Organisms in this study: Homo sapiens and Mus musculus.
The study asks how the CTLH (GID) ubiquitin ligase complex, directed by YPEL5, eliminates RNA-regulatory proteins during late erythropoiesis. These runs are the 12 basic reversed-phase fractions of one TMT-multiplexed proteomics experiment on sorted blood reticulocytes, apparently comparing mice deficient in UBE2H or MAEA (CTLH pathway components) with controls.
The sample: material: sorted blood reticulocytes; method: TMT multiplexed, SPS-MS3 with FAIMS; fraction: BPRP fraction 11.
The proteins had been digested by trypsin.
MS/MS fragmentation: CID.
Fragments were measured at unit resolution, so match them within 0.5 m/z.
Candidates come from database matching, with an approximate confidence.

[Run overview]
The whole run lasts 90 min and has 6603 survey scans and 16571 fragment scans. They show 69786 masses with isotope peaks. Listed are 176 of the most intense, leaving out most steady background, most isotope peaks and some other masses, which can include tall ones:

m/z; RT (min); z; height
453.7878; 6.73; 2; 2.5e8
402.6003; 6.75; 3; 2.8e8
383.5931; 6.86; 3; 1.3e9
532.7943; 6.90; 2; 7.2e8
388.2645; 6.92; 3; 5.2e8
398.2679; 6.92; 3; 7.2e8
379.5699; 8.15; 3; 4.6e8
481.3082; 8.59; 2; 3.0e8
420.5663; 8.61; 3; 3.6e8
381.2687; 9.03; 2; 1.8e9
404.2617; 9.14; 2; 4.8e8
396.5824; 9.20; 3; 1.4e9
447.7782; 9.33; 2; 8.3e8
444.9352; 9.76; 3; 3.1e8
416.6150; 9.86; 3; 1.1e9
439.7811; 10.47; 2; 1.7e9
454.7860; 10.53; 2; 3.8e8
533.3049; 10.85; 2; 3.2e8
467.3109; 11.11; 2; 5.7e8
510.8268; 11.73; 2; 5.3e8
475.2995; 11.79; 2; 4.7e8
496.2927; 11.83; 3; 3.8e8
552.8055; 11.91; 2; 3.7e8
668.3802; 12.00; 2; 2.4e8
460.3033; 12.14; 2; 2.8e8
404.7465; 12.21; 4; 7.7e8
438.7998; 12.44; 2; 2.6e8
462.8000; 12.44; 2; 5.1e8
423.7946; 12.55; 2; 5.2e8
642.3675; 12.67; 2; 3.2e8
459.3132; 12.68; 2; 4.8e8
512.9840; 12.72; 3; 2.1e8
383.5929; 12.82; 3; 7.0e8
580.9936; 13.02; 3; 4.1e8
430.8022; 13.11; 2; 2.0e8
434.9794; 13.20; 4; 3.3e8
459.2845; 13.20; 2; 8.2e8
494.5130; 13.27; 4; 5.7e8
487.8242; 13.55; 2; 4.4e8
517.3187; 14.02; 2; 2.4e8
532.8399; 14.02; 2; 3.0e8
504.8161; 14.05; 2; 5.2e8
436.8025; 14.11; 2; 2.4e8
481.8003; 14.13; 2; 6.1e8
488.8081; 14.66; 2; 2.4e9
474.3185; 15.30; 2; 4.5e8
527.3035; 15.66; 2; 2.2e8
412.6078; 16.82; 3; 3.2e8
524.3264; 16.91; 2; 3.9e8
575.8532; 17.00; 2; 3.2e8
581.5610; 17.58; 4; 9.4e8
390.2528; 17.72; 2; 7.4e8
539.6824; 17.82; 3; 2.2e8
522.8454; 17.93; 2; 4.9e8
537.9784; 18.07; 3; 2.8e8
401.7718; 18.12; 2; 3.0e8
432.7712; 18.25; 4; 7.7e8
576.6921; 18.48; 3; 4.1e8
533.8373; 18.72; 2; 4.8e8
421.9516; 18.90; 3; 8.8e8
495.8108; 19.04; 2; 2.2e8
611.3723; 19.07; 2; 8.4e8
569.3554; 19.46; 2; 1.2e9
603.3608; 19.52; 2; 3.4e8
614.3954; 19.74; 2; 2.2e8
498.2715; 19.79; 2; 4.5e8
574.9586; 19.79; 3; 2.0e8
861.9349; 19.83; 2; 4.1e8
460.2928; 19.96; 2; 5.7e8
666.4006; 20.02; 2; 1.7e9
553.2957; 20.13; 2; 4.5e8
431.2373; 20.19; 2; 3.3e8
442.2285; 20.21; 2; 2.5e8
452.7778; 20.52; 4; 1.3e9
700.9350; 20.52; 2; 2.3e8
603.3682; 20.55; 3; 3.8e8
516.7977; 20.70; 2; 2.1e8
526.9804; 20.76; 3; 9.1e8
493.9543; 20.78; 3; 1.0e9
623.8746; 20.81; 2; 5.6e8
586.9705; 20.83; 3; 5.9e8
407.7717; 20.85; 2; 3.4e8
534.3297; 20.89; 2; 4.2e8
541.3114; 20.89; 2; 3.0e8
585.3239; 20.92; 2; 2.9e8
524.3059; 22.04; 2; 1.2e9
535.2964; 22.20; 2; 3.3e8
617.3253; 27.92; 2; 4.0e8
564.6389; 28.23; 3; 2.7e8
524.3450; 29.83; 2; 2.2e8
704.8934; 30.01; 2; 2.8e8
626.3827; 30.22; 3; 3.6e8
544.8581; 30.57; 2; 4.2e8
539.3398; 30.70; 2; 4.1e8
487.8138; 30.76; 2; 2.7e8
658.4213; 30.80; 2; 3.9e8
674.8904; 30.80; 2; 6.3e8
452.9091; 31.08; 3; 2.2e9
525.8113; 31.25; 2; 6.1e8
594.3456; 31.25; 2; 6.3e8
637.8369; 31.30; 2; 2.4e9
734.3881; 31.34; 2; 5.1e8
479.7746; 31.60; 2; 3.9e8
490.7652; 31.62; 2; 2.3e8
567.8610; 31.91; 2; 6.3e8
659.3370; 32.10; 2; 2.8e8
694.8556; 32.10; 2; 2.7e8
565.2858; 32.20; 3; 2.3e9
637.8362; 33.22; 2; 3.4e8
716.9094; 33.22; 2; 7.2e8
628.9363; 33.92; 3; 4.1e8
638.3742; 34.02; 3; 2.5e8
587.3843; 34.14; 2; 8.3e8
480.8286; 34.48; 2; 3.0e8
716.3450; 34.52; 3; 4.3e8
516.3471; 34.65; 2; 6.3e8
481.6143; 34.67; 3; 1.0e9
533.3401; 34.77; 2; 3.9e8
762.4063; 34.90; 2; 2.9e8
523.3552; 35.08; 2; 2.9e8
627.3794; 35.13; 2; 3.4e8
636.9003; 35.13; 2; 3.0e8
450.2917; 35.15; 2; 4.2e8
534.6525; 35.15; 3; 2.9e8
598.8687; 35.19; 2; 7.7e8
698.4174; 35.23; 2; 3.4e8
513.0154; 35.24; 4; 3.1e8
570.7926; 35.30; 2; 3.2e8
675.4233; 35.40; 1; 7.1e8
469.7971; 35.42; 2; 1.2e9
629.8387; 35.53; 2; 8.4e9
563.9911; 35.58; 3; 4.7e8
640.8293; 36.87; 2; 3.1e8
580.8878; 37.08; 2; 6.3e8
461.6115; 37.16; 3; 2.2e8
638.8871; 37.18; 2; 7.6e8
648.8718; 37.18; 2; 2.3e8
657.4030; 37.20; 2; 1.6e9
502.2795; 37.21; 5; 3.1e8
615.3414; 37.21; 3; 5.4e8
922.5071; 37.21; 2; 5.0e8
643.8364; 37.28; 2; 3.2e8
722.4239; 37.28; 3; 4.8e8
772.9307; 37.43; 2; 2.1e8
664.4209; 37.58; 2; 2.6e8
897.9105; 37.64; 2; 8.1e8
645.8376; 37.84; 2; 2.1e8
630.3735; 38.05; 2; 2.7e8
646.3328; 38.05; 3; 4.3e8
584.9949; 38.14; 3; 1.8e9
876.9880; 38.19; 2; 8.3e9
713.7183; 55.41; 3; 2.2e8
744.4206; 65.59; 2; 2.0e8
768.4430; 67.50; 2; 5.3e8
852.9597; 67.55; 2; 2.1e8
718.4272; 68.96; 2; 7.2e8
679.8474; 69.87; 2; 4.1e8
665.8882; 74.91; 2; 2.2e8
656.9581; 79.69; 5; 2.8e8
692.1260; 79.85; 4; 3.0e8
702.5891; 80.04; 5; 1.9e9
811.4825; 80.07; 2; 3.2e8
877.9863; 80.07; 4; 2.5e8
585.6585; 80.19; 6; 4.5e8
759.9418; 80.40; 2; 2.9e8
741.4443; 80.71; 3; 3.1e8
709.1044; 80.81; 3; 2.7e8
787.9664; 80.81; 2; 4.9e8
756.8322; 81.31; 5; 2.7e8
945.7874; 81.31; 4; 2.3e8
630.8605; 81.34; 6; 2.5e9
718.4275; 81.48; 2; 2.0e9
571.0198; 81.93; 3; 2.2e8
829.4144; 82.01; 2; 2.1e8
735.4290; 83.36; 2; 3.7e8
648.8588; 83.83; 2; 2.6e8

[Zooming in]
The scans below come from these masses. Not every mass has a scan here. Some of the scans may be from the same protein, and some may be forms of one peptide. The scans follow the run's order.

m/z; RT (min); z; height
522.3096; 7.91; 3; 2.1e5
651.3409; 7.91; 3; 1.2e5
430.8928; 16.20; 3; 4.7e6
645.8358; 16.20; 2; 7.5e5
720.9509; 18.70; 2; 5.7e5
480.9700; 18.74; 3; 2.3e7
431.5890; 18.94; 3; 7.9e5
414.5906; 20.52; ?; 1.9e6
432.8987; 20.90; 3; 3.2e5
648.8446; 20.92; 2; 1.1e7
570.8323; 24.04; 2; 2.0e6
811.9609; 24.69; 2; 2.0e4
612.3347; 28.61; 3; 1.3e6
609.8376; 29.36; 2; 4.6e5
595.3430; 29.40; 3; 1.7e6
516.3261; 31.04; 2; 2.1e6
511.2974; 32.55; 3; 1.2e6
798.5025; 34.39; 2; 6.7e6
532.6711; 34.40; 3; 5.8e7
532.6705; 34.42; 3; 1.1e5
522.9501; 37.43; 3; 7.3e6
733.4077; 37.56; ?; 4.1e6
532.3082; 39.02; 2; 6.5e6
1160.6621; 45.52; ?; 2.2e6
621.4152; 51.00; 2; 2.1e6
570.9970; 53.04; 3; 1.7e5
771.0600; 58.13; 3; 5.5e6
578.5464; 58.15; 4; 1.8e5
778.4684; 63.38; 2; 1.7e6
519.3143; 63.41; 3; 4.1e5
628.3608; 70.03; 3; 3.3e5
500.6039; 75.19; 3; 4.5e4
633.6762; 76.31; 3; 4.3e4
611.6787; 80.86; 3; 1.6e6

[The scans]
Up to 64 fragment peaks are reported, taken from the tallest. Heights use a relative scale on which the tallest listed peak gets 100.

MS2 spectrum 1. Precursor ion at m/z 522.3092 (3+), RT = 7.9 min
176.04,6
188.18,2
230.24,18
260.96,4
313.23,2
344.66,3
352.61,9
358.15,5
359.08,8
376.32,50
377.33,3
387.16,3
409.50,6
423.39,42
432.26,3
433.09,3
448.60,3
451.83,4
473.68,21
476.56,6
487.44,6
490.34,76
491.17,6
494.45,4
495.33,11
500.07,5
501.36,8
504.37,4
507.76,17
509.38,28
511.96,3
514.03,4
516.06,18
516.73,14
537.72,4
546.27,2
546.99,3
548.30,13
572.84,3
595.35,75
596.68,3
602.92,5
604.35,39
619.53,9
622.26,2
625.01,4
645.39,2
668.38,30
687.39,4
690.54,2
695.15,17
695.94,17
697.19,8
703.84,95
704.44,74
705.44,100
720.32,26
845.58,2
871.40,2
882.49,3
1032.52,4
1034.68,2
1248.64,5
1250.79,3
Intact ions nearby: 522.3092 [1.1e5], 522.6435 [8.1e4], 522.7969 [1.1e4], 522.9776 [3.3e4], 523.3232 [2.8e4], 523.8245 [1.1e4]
Best candidate: [TMT6plex]-EK[TMT6plex]ETAGDK[TMT6plex] (high)
Interpreted peaks:
y1: 376.32
y1 M+1: 377.33
b3^2: 423.39
b4^2: 473.68
b5^2: 509.38
p-18^3: 516.73
b6^2: 537.72
y3: 548.30
b7^2: 595.35
y7^2: 604.35
y4: 619.53
y5: 720.32
b3: 845.58

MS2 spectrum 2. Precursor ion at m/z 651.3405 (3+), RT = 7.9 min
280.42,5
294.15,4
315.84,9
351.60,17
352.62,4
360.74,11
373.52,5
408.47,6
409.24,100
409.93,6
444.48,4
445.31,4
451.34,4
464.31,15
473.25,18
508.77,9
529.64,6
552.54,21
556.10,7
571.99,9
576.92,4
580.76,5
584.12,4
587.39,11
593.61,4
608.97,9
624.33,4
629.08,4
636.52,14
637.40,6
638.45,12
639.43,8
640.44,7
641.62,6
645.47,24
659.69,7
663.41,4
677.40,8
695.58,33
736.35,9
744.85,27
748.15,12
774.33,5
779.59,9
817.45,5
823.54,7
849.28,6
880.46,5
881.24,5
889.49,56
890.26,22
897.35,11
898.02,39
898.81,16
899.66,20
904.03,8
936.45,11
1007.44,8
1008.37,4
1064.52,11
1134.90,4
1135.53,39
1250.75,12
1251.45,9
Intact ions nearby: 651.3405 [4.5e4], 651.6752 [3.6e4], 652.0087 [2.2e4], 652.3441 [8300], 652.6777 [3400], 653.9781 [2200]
Best candidate: [TMT6plex]-K[TMT6plex]DDAGASTANVSSDR (high)
Interpreted peaks:
b2^2: 351.60
b3^2: 409.24
y4: 464.31
b5^2: 473.25
b6^2: 508.77
b7^2: 552.54
b1: 587.39
b9^2: 638.45
p-18^3: 645.47
y6: 677.40
b10^2: 695.58
b11^2: 744.85
y7: 748.15
b12-18^2: 779.59
b3: 817.45
y8: 849.28
b14-18^2: 880.46
b14^2: 889.49
y9: 936.45
y10: 1007.44
y10 M+1: 1008.37
y11: 1064.52
y12: 1135.53
y13: 1250.75

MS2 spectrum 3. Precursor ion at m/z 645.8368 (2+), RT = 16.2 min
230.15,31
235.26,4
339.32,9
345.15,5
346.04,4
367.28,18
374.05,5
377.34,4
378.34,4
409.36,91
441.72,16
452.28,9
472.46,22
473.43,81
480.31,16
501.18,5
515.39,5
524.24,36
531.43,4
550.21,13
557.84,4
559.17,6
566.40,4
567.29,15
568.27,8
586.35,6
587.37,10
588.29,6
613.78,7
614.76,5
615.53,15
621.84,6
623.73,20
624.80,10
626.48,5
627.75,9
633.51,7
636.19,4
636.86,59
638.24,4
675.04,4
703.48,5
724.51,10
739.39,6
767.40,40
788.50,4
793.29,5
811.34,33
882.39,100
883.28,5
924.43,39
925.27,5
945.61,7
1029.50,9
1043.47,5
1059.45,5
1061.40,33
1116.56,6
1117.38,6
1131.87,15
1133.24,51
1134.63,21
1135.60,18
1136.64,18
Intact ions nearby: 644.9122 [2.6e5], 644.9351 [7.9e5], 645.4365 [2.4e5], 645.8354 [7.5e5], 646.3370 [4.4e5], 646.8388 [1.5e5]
Best candidate: [TMT6plex]-HLSAEDFSR (high)
Interpreted peaks:
a1: 339.32
b1: 367.28
y3: 409.36
b6^2: 441.72
a2: 452.28
b2: 480.31
y4: 524.24
b3: 567.29
y5-17: 636.19
p-18^2: 636.86
b4: 638.24
y6: 724.51
a5: 739.39
b5: 767.40
y7-18: 793.29
y7: 811.34
b6: 882.39
b6 M+1: 883.28
y8: 924.43
y8 M+1: 925.27
b7: 1029.50
b8: 1116.56

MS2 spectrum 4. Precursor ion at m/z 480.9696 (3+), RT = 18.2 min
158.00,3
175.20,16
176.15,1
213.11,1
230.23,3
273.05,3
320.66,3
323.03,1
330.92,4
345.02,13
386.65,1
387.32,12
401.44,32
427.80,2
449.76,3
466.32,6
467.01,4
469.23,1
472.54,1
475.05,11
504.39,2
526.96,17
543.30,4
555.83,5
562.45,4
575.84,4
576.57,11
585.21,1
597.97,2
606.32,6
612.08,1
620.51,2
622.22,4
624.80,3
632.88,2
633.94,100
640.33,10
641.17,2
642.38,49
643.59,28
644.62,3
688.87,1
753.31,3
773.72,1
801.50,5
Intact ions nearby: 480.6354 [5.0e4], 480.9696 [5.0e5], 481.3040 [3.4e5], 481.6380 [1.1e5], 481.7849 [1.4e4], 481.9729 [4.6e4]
Best candidate: [TMT6plex]-TK[TMT6plex]LPPGVDR (high)
Interpreted peaks:
y1-17: 158.00
y1: 175.20
y2-17: 273.05
y6^2: 320.66
b2^2: 345.02
b3^2: 401.44
b4^2: 449.76
p-18^3: 475.05
b6^2: 526.96
y5: 543.30
y8^2: 555.83
b7^2: 576.57
b8^2: 633.94
y6: 640.33
y6 M+1: 641.17
y7: 753.31
b3: 801.50

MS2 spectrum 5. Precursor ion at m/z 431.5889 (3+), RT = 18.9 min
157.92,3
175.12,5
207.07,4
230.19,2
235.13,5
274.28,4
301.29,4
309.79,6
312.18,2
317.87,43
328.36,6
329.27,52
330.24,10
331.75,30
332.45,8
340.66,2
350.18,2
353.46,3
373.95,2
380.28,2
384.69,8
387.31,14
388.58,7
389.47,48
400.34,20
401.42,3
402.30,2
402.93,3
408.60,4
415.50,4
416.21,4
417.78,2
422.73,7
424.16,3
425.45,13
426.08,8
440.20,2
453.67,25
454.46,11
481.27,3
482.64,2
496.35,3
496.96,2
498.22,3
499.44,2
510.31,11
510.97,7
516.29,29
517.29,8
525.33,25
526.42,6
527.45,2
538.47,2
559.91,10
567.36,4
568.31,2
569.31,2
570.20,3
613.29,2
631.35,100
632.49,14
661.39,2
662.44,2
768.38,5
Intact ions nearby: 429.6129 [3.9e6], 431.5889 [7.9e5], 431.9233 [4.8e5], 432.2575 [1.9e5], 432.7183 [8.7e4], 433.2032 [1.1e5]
Best candidate: [TMT6plex]-VVPHDEIVR (high)
Interpreted peaks:
y1: 175.12
y2: 274.28
a1: 301.29
b1: 329.27
b4^2: 331.75
y6^2: 384.69
y3: 387.31
b5^2: 389.47
a2: 400.34
b6^2: 453.67
b7^2: 510.31
y4: 516.29
y4 M+1: 517.29
b3: 525.33
b3 M+1: 526.42
b8^2: 559.91
y5: 631.35
y5 M+1: 632.49
b4: 662.44
y6: 768.38

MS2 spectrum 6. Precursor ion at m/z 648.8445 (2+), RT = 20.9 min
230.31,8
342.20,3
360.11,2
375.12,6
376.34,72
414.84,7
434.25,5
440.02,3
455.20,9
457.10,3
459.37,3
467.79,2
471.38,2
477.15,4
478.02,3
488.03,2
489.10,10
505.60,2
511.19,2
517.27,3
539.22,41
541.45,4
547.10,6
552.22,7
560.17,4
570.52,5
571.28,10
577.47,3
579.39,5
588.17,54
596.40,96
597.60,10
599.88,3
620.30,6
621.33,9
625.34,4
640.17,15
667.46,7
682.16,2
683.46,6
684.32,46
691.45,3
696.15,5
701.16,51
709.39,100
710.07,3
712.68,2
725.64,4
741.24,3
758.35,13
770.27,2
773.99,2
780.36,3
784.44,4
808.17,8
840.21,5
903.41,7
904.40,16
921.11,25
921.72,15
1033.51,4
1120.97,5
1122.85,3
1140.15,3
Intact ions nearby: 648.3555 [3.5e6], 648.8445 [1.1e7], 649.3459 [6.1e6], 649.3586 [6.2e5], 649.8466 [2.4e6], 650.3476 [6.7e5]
Best candidate: MDNQVLGYK[TMT6plex] (high)
Interpreted peaks:
y1: 376.34
b4: 489.10
y2: 539.22
b5-17: 571.28
b5: 588.17
y3: 596.40
y3 M+1: 597.60
b6-17: 684.32
b6: 701.16
y4: 709.39
b7-17: 741.24
b7: 758.35
y5: 808.17
b8-18: 903.41
b8-17: 904.40
b8: 921.11
y7-17: 1033.51

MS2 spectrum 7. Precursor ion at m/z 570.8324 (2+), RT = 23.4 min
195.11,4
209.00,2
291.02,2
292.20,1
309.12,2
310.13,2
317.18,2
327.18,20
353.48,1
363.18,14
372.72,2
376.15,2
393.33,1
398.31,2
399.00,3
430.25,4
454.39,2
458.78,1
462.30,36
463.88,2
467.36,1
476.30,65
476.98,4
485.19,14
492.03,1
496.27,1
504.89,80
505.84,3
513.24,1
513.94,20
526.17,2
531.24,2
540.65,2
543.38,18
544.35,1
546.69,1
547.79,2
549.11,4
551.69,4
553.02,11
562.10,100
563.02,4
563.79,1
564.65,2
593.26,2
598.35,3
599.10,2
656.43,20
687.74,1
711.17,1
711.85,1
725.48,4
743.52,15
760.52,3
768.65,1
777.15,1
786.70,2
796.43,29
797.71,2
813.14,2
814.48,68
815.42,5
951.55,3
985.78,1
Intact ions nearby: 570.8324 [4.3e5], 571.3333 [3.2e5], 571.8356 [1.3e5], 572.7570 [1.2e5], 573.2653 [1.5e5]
Best candidate: [TMT6plex]-SILISAHGN (high)
Interpreted peaks:
y3-17: 310.13
b1: 317.18
y3: 327.18
b2: 430.25
b7^2: 476.30
y5: 485.19
b8^2: 504.89
b3: 543.38
b3 M+1: 544.35
p-18^2: 562.10
y6: 598.35
b4: 656.43
b5-18: 725.48
b5: 743.52
b6-18: 796.43
b6: 814.48
b6 M+1: 815.42
b7: 951.55

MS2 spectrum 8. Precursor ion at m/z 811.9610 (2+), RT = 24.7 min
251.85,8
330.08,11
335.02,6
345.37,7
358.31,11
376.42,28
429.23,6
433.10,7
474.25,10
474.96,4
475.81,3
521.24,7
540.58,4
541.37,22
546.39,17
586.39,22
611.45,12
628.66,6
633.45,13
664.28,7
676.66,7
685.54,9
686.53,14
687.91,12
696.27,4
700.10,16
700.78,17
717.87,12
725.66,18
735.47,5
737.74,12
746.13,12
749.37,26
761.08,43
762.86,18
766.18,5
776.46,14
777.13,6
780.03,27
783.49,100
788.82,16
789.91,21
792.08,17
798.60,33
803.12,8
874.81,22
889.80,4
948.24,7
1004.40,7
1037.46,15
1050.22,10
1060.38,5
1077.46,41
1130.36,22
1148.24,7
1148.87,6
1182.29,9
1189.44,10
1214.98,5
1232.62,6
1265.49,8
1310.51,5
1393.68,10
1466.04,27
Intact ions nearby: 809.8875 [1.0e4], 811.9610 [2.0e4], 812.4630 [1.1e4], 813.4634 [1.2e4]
Best candidate: [TMT6plex]-QVEYAQEAVK[TMT6plex] (high)
Interpreted peaks:
a1: 330.08
b1 or y1-18: 358.31
y1: 376.42
a2: 429.23
y3: 546.39
b3: 586.39
y9^2: 633.45
b4: 749.37
p-18^2: 803.12
y7: 1037.46
b7-17: 1060.38
b7: 1077.46

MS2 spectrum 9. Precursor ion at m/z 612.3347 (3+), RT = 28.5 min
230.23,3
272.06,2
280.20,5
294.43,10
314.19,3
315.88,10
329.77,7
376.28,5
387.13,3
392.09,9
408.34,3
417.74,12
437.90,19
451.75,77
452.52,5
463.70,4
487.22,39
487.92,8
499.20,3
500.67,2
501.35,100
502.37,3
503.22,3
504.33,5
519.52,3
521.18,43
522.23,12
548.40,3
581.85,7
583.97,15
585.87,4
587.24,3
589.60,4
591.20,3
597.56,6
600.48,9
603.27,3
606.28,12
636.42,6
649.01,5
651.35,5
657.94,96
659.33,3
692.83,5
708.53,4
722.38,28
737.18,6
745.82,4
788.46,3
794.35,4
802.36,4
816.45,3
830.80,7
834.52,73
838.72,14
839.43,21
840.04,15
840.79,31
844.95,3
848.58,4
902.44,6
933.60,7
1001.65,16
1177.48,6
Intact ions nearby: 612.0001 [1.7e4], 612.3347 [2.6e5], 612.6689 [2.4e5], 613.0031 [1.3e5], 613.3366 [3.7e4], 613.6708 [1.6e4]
Best candidate: [TMT6plex]-K[TMT6plex]APFVPTDEC[Carbamidomethyl]GR (high)
Interpreted peaks:
b1^2: 294.43
b2^2: 329.77
y3: 392.09
y7^2: 417.74
b4^2: 451.75
b5^2: 501.35
y4-18: 503.22
y4: 521.18
y4 M+1: 522.23
b7^2: 600.48
p-18^3: 606.28
y5: 636.42
b8^2: 657.94
b9^2: 722.38
y6: 737.18
y7: 834.52
b4: 902.44
b5: 1001.65
y10: 1177.48

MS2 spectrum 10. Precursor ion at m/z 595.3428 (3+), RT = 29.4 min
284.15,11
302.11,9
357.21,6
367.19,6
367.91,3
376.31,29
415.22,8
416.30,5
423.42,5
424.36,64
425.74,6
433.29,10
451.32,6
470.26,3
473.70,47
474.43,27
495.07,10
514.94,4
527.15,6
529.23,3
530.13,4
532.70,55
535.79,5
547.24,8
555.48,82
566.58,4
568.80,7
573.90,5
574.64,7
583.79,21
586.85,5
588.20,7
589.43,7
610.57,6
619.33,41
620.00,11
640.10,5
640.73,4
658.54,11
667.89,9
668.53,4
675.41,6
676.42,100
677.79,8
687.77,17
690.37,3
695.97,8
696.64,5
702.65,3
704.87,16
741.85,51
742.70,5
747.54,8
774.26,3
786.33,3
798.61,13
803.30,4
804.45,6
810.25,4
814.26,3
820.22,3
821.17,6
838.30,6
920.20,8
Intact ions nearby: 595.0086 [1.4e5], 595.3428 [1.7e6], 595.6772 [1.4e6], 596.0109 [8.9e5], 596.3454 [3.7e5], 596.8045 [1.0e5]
Best candidate: TSLMNQYVNK[TMT6plex]K[TMT6plex] (high)
Interpreted peaks:
b3-18: 284.15
b3: 302.11
y1: 376.31
b4-18: 415.22
y3^2: 424.36
b4: 433.29
y4^2: 473.70
y8^3: 495.07
y9^3: 532.70
b5: 547.24
y5^2: 555.48
y6^2: 619.33
b6: 675.41
y7^2: 676.42
b10-18^2: 695.97
b10^2: 704.87
y8^2: 741.85
y9^2: 798.61
b7: 838.30

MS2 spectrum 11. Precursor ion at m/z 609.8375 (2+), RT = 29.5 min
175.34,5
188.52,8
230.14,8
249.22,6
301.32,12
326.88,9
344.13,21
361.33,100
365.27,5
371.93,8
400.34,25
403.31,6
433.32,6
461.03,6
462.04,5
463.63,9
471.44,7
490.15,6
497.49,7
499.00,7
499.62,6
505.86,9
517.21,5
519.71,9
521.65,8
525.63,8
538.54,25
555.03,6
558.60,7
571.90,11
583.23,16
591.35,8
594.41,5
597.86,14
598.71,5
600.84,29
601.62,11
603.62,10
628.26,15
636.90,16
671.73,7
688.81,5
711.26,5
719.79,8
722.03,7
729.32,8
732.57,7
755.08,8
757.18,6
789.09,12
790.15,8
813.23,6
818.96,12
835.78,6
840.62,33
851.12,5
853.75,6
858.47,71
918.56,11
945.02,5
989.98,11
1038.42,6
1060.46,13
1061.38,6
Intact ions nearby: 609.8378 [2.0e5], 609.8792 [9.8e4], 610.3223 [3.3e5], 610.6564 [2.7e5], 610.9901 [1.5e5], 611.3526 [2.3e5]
Best candidate: [TMT6plex]-AVVETEWR (high)
Interpreted peaks:
y1: 175.34
b1: 301.32
y2-17: 344.13
y2: 361.33
b2: 400.34
a3: 471.44
y3: 490.15
y4: 591.35
p-18^2: 600.84
b4: 628.26
b5: 729.32
b6-18: 840.62
b6: 858.47
y7: 918.56

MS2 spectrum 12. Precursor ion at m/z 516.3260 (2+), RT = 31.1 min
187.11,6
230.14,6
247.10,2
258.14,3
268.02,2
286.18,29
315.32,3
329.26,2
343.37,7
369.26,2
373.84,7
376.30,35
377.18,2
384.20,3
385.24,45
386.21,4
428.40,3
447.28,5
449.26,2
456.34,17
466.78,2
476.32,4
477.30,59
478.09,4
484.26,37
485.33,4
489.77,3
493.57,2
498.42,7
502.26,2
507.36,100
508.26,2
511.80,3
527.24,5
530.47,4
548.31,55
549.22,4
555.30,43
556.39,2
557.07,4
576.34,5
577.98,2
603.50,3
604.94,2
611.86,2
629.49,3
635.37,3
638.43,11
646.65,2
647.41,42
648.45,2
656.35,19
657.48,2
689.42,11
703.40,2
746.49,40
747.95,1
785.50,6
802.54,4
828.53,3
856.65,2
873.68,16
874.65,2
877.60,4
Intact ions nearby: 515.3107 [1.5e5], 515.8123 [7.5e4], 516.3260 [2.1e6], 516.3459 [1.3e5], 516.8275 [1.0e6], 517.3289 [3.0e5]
Best candidate: VWVVATK[TMT6plex] (high)
Interpreted peaks:
a2: 258.14
b2: 286.18
y5^2: 373.84
y1: 376.30
y1 M+1: 377.18
b3: 385.24
b3 M+1: 386.21
a4: 456.34
y6^2: 466.78
y2: 477.30
b4: 484.26
b4 M+1: 485.33
p-18^2: 507.36
y3: 548.31
y3 M+1: 549.22
b5: 555.30
b5 M+1: 556.39
y4-18: 629.49
b6-18: 638.43
y4: 647.41
y4 M+1: 648.45
b6: 656.35
b6 M+1: 657.48
y5: 746.49

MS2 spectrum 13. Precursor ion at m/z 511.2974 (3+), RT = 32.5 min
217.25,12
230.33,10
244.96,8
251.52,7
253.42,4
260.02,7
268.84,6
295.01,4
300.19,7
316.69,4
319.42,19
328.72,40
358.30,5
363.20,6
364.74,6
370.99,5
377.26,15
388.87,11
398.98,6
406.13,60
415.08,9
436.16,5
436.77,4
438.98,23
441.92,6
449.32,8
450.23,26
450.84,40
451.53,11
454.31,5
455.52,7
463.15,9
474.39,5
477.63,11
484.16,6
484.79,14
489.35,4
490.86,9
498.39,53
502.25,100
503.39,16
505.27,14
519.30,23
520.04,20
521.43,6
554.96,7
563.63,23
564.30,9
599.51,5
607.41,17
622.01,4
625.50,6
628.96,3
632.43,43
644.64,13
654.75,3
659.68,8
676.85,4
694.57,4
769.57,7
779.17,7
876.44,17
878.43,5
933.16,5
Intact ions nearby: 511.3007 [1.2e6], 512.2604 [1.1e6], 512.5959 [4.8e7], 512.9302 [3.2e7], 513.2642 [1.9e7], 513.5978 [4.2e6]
Best candidate: SGK[TMT6plex]PGPFLLSGSR (high)
Interpreted peaks:
b4^2: 300.19
y6^2: 316.69
b5^2: 328.72
b6^2: 377.26
y4: 406.13
y8^2: 438.98
b7^2: 450.84
a3: 474.39
b8-18^2: 498.39
b3: 502.25
b3 M+1: 503.39
p-18^3: 505.27
y5: 519.30
b9^2: 563.63
b10^2: 607.41
y6: 632.43
y11^2: 694.57
y8: 876.44

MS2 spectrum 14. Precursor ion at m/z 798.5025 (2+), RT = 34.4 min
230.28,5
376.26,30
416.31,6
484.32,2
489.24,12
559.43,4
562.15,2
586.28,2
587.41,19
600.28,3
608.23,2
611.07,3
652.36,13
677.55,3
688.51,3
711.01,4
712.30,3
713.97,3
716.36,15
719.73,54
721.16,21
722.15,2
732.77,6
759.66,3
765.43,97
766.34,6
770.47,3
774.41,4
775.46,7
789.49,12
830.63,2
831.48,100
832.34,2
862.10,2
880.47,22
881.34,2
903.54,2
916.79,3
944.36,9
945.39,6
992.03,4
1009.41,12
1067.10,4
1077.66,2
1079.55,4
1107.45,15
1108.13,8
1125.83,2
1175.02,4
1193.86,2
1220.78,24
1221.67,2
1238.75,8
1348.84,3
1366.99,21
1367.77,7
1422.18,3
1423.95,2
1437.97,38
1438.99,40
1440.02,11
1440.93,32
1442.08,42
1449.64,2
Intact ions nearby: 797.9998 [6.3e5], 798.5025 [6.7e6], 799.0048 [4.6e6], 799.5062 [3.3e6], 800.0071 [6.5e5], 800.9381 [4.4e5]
Best candidate: [TMT6plex]-K[TMT6plex]EDLYLK[TMT6plex] (high)
Interpreted peaks:
y1: 376.26
y2: 489.24
a1: 559.43
b1: 587.41
y3: 652.36
a2: 688.51
b2: 716.36
y4: 765.43
y4 M+1: 766.34
p-18^2: 789.49
b3: 831.48
b3 M+1: 832.34
y5: 880.47
y5 M+1: 881.34
b4: 944.36
b4 M+1: 945.39
y6: 1009.41
a5: 1079.55
b5: 1107.45
b6: 1220.78
b6 M+1: 1221.67

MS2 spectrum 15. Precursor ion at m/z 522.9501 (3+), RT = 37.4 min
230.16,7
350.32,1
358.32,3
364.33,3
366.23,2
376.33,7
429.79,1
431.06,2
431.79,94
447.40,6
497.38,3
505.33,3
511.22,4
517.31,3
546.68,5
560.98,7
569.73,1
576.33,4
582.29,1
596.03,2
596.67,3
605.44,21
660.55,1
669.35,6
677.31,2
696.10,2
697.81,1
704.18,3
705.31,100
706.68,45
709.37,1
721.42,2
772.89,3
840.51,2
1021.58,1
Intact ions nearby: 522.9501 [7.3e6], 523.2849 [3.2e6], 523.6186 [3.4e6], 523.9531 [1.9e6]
Best candidate: no peptide assigned

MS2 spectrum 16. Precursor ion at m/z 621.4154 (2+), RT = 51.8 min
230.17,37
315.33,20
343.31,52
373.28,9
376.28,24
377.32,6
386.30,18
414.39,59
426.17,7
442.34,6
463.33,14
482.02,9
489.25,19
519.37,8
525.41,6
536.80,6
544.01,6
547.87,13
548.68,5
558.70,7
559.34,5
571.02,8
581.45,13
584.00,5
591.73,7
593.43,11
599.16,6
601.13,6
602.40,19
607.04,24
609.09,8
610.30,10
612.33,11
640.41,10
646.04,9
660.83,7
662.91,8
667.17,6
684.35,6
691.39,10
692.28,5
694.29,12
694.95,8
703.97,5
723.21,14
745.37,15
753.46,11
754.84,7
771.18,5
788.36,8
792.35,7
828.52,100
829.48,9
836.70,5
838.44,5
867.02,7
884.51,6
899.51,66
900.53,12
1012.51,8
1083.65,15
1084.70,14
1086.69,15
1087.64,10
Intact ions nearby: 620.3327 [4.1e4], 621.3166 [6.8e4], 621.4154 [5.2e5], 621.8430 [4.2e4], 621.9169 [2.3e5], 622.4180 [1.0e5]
Best candidate: [TMT6plex]-IAPEILK[TMT6plex] (fairly high)
Interpreted peaks:
a1: 315.33
b1: 343.31
y1: 376.28
y1 M+1: 377.32
a2: 386.30
b2: 414.39
y2: 489.25
y3: 602.40
p-18^2: 612.33
b4: 640.41
b5: 753.46
y5: 828.52
y5 M+1: 829.48
y6: 899.51
y6 M+1: 900.53

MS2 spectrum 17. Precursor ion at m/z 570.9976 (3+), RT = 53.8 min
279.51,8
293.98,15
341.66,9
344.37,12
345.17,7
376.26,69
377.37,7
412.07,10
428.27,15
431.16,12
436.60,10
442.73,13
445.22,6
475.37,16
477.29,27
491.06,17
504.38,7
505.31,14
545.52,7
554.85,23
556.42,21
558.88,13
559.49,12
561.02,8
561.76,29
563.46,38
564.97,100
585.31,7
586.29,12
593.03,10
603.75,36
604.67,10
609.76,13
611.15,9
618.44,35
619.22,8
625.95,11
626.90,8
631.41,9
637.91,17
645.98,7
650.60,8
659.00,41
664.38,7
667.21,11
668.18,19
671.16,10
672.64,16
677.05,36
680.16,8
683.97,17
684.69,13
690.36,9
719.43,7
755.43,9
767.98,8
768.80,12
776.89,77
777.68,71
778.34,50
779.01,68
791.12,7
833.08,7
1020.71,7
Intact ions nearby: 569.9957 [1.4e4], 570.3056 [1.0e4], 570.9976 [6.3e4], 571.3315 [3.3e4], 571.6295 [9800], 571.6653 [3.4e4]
Best candidate: no confident match

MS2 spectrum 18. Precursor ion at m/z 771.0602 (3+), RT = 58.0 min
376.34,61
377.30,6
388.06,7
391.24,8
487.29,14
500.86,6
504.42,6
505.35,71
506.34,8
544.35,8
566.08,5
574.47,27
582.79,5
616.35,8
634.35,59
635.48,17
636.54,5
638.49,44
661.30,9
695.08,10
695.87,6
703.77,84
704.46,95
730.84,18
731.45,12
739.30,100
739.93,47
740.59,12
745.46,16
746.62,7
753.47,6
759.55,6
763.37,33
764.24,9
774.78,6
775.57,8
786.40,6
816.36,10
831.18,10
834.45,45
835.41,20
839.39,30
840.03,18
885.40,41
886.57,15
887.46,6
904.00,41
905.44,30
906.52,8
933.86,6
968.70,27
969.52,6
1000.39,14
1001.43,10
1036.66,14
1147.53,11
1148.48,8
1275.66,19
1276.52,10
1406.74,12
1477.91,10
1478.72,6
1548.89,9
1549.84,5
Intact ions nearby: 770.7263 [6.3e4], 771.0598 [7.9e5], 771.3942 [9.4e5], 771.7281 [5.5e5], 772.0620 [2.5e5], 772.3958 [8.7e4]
Best candidate: [TMT6plex]-SNLNNIDFQMAAEEEK[TMT6plex] (high)
Interpreted peaks:
y1: 376.34
y1 M+1: 377.30
y2-18: 487.29
b7^2: 500.86
y2: 505.35
y2 M+1: 506.34
b3: 544.35
b8^2: 574.47
y8^2: 582.79
y3-18: 616.35
y3: 634.35
y3 M+1: 635.48
b9^2: 638.49
b10-18^2: 695.08
b10^2: 703.77
b11-18^2 or b11-17^2: 730.84
b11^2: 739.30
y4-18: 745.46
y4-18 M+1: 746.62
y4: 763.37
y4 M+1: 764.24
b12^2: 774.78
y5-18: 816.36
y5: 834.45
y5 M+1: 835.41
b13^2: 839.39
b6: 885.40
b6 M+1: 886.57
b14^2: 904.00
y6: 905.44
y6 M+1: 906.52
b15^2: 968.70
b7: 1000.39
b7 M+1: 1001.43
y7: 1036.66
b8 or y8-17: 1147.53
b9: 1275.66
b9 M+1: 1276.52
b10: 1406.74
b12: 1548.89
b12 M+1: 1549.84

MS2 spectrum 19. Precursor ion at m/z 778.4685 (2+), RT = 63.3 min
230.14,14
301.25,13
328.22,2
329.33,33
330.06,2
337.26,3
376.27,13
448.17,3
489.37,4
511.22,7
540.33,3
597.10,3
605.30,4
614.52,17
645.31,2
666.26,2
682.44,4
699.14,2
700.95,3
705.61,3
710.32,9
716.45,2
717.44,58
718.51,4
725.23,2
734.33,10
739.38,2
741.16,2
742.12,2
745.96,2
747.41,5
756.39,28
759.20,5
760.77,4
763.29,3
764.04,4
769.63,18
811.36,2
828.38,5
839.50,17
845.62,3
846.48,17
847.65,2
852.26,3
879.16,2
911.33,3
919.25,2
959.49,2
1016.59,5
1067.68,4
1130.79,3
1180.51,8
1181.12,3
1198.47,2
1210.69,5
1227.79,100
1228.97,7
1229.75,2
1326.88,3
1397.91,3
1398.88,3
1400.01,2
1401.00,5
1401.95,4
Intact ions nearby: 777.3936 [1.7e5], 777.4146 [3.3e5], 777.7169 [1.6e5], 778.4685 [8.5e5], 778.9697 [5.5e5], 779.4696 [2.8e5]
Best candidate: [TMT6plex]-VPNGIEPMLK[TMT6plex] (high)
Interpreted peaks:
a1: 301.25
b1: 329.33
y1: 376.27
y2: 489.37
b3: 540.33
y9^2: 614.52
a5: 682.44
b5: 710.32
y4: 717.44
y4 M+1: 718.51
p-18^2: 769.63
b6: 839.50
y5: 846.48
y5 M+1: 847.65
y6: 959.49
y7: 1016.59
b8: 1067.68
y8: 1130.79
b9: 1180.51
y9-17: 1210.69
y9: 1227.79
y9 M+1: 1228.97

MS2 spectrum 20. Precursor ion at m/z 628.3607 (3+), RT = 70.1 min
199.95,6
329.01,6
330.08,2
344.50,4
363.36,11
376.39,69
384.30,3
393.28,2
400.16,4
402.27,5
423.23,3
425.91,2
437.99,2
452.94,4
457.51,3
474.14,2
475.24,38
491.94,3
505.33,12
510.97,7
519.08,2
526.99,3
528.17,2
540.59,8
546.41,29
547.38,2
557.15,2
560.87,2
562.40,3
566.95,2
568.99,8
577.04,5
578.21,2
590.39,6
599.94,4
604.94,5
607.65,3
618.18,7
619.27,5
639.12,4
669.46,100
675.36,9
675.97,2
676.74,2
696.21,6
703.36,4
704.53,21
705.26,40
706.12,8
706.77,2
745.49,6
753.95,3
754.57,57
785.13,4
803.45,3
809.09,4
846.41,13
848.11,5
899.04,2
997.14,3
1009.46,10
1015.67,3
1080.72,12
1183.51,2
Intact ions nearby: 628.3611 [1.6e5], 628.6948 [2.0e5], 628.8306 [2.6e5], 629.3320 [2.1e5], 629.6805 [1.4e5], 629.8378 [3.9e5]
Against scan 8, this peptide measures about 260.15 Da heavier. Shared peaks include scan 8's y1 and y3. Moved by the same mass: scan 8's b3 to 846.41 (b5 here), b4 to 1009.46 (b6 here).
Best candidate: [TMT6plex]-LFQVEYAQEAVK[TMT6plex] (high)
Interpreted peaks:
y1: 376.39
y5^2: 402.27
y6^2: 437.99
y2: 475.24
b6^2: 505.33
b7^2: 540.59
y3: 546.41
y3 M+1: 547.38
a3: 590.39
b8^2: 604.94
b3: 618.18
b9^2: 669.46
y4: 675.36
b10^2: 705.26
b11^2: 754.57
y5: 803.45
b5: 846.41
b6: 1009.46
b7: 1080.72

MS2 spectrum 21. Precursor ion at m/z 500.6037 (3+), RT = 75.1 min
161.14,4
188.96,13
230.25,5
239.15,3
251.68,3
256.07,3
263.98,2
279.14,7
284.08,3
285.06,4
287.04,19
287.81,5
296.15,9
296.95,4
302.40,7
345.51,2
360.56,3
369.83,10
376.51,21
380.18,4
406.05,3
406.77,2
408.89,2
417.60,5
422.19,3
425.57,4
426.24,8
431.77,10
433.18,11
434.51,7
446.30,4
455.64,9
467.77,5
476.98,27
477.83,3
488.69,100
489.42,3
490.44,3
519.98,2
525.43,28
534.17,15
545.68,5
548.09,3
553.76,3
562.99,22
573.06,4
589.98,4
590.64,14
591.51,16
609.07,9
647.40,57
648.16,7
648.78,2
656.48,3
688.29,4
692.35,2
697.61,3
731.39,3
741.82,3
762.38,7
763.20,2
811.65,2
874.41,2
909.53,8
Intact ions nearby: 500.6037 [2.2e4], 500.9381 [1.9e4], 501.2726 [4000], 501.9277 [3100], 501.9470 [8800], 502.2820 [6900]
Best candidate: STLMDTLFNTK[TMT6plex] (high)
Interpreted peaks:
a2: 161.14
b2 or y1^2: 188.96
y3^2: 296.15
y4^2: 369.83
y1: 376.51
b4: 433.18
b8^2: 455.64
y6^2: 476.98
y7-18^2: 525.43
y7^2: 534.17
b10^2: 562.99
y3: 591.51
y9-18^2: 647.40
y9^2: 656.48
b7: 762.38
b7 M+1: 763.20
b8: 909.53

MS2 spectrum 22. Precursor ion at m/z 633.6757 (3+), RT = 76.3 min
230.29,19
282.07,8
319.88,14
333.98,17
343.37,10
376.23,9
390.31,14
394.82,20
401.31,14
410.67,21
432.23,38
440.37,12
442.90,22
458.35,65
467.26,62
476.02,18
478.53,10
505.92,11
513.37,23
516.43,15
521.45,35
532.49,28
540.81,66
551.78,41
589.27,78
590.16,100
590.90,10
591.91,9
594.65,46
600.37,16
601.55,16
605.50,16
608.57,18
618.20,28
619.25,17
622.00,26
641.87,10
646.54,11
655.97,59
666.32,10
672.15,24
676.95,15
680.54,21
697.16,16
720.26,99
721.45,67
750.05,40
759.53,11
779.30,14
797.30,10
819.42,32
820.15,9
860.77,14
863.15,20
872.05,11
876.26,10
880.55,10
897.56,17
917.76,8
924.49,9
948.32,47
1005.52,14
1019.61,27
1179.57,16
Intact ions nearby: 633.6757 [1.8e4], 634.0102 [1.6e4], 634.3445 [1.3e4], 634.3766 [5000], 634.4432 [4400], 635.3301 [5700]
Best candidate: [TMT6plex]-HQGNITAEVMMGILR (high)
Interpreted peaks:
b4^2: 333.98
b5^2: 390.31
y3: 401.31
y7^2: 410.67
y4: 458.35
a2: 467.26
b8^2: 540.81
y5: 589.27
b9^2: 590.16
b10^2: 655.97
b4: 666.32
y6: 720.26
b12^2: 750.05
b5: 779.30
y7: 819.42
b14^2: 863.15
b6: 880.55
y8: 948.32
y9: 1019.61
b9: 1179.57

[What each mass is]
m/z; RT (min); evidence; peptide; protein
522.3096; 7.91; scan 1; [TMT6plex]-EK[TMT6plex]ETAGDK[TMT6plex]; a variant or close relative of Tmcc2
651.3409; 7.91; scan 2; [TMT6plex]-K[TMT6plex]DDAGASTANVSSDR; Ccdc43
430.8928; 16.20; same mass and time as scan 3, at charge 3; [TMT6plex]-HLSAEDFSR; Dmtn
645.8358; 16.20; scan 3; [TMT6plex]-HLSAEDFSR; Dmtn
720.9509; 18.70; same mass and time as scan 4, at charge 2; [TMT6plex]-TK[TMT6plex]LPPGVDR; Dmtn
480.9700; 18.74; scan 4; [TMT6plex]-TK[TMT6plex]LPPGVDR; Dmtn
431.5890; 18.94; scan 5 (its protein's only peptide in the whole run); [TMT6plex]-VVPHDEIVR; Abcb4 (rests on one peptide)
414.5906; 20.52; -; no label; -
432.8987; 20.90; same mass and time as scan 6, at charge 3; MDNQVLGYK[TMT6plex]; Dmtn
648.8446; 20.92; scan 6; MDNQVLGYK[TMT6plex]; Dmtn
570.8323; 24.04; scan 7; [TMT6plex]-SILISAHGN; Bpgm
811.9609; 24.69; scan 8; [TMT6plex]-QVEYAQEAVK[TMT6plex]; Psma7 (or a close relative)
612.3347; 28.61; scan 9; [TMT6plex]-K[TMT6plex]APFVPTDEC[Carbamidomethyl]GR; Znf622
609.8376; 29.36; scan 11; [TMT6plex]-AVVETEWR; Dmtn
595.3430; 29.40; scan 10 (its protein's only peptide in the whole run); TSLMNQYVNK[TMT6plex]K[TMT6plex]; Rab7a (rests on one peptide)
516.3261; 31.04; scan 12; VWVVATK[TMT6plex]; Pafah1b1
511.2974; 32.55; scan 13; SGK[TMT6plex]PGPFLLSGSR; Pafah1b1
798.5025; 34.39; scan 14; [TMT6plex]-K[TMT6plex]EDLYLK[TMT6plex]; Eef2
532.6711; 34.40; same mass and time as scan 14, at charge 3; [TMT6plex]-K[TMT6plex]EDLYLK[TMT6plex]; Eef2
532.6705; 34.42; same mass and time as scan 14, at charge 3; [TMT6plex]-K[TMT6plex]EDLYLK[TMT6plex]; Eef2
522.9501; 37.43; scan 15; no label; -
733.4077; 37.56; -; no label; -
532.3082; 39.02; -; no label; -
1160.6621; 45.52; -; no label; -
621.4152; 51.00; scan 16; [TMT6plex]-IAPEILK[TMT6plex]; Bpgm (or a close relative)
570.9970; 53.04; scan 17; no label; -
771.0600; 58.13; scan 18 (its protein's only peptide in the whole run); [TMT6plex]-SNLNNIDFQMAAEEEK[TMT6plex]; Adsl (rests on one peptide)
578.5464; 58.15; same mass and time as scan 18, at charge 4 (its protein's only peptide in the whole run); [TMT6plex]-SNLNNIDFQMAAEEEK[TMT6plex]; Adsl (rests on one peptide)
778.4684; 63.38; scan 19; [TMT6plex]-VPNGIEPMLK[TMT6plex]; Cul5
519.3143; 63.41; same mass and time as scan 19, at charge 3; [TMT6plex]-VPNGIEPMLK[TMT6plex]; Cul5
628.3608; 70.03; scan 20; [TMT6plex]-LFQVEYAQEAVK[TMT6plex]; Psma7 (or a close relative)
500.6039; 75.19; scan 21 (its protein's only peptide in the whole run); STLMDTLFNTK[TMT6plex]; Septin6 (or a close relative) (rests on one peptide)
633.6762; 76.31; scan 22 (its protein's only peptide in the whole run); [TMT6plex]-HQGNITAEVMMGILR; Scrn2 (rests on one peptide)
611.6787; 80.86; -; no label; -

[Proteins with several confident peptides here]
- Scans 3, 4, 6 and 11: 4 peptides of Dematin (Dmtn, Q9WV69). These scans cover residues 34-42, 199-206, 356-364 and 370-378 of its 405 residues.
- Scans 7 and 16: 2 peptides of Bisphosphoglycerate mutase (Bpgm, P15327). These scans cover residues 173-179 and 182-190 of its 259 residues. 1 of the peptides could also come from a close relative.
- Scans 8 and 20: 2 peptides of Proteasome subunit alpha type-7 (Psma7, Q9Z2U0). These scans cover residues 16-27 of its 248 residues. Each could also come from a close relative.
- Scans 12 and 13: 2 peptides of Platelet-activating factor acetylhydrolase IB subunit beta (Pafah1b1, P63005). These scans cover residues 260-266 and 304-316 of its 410 residues.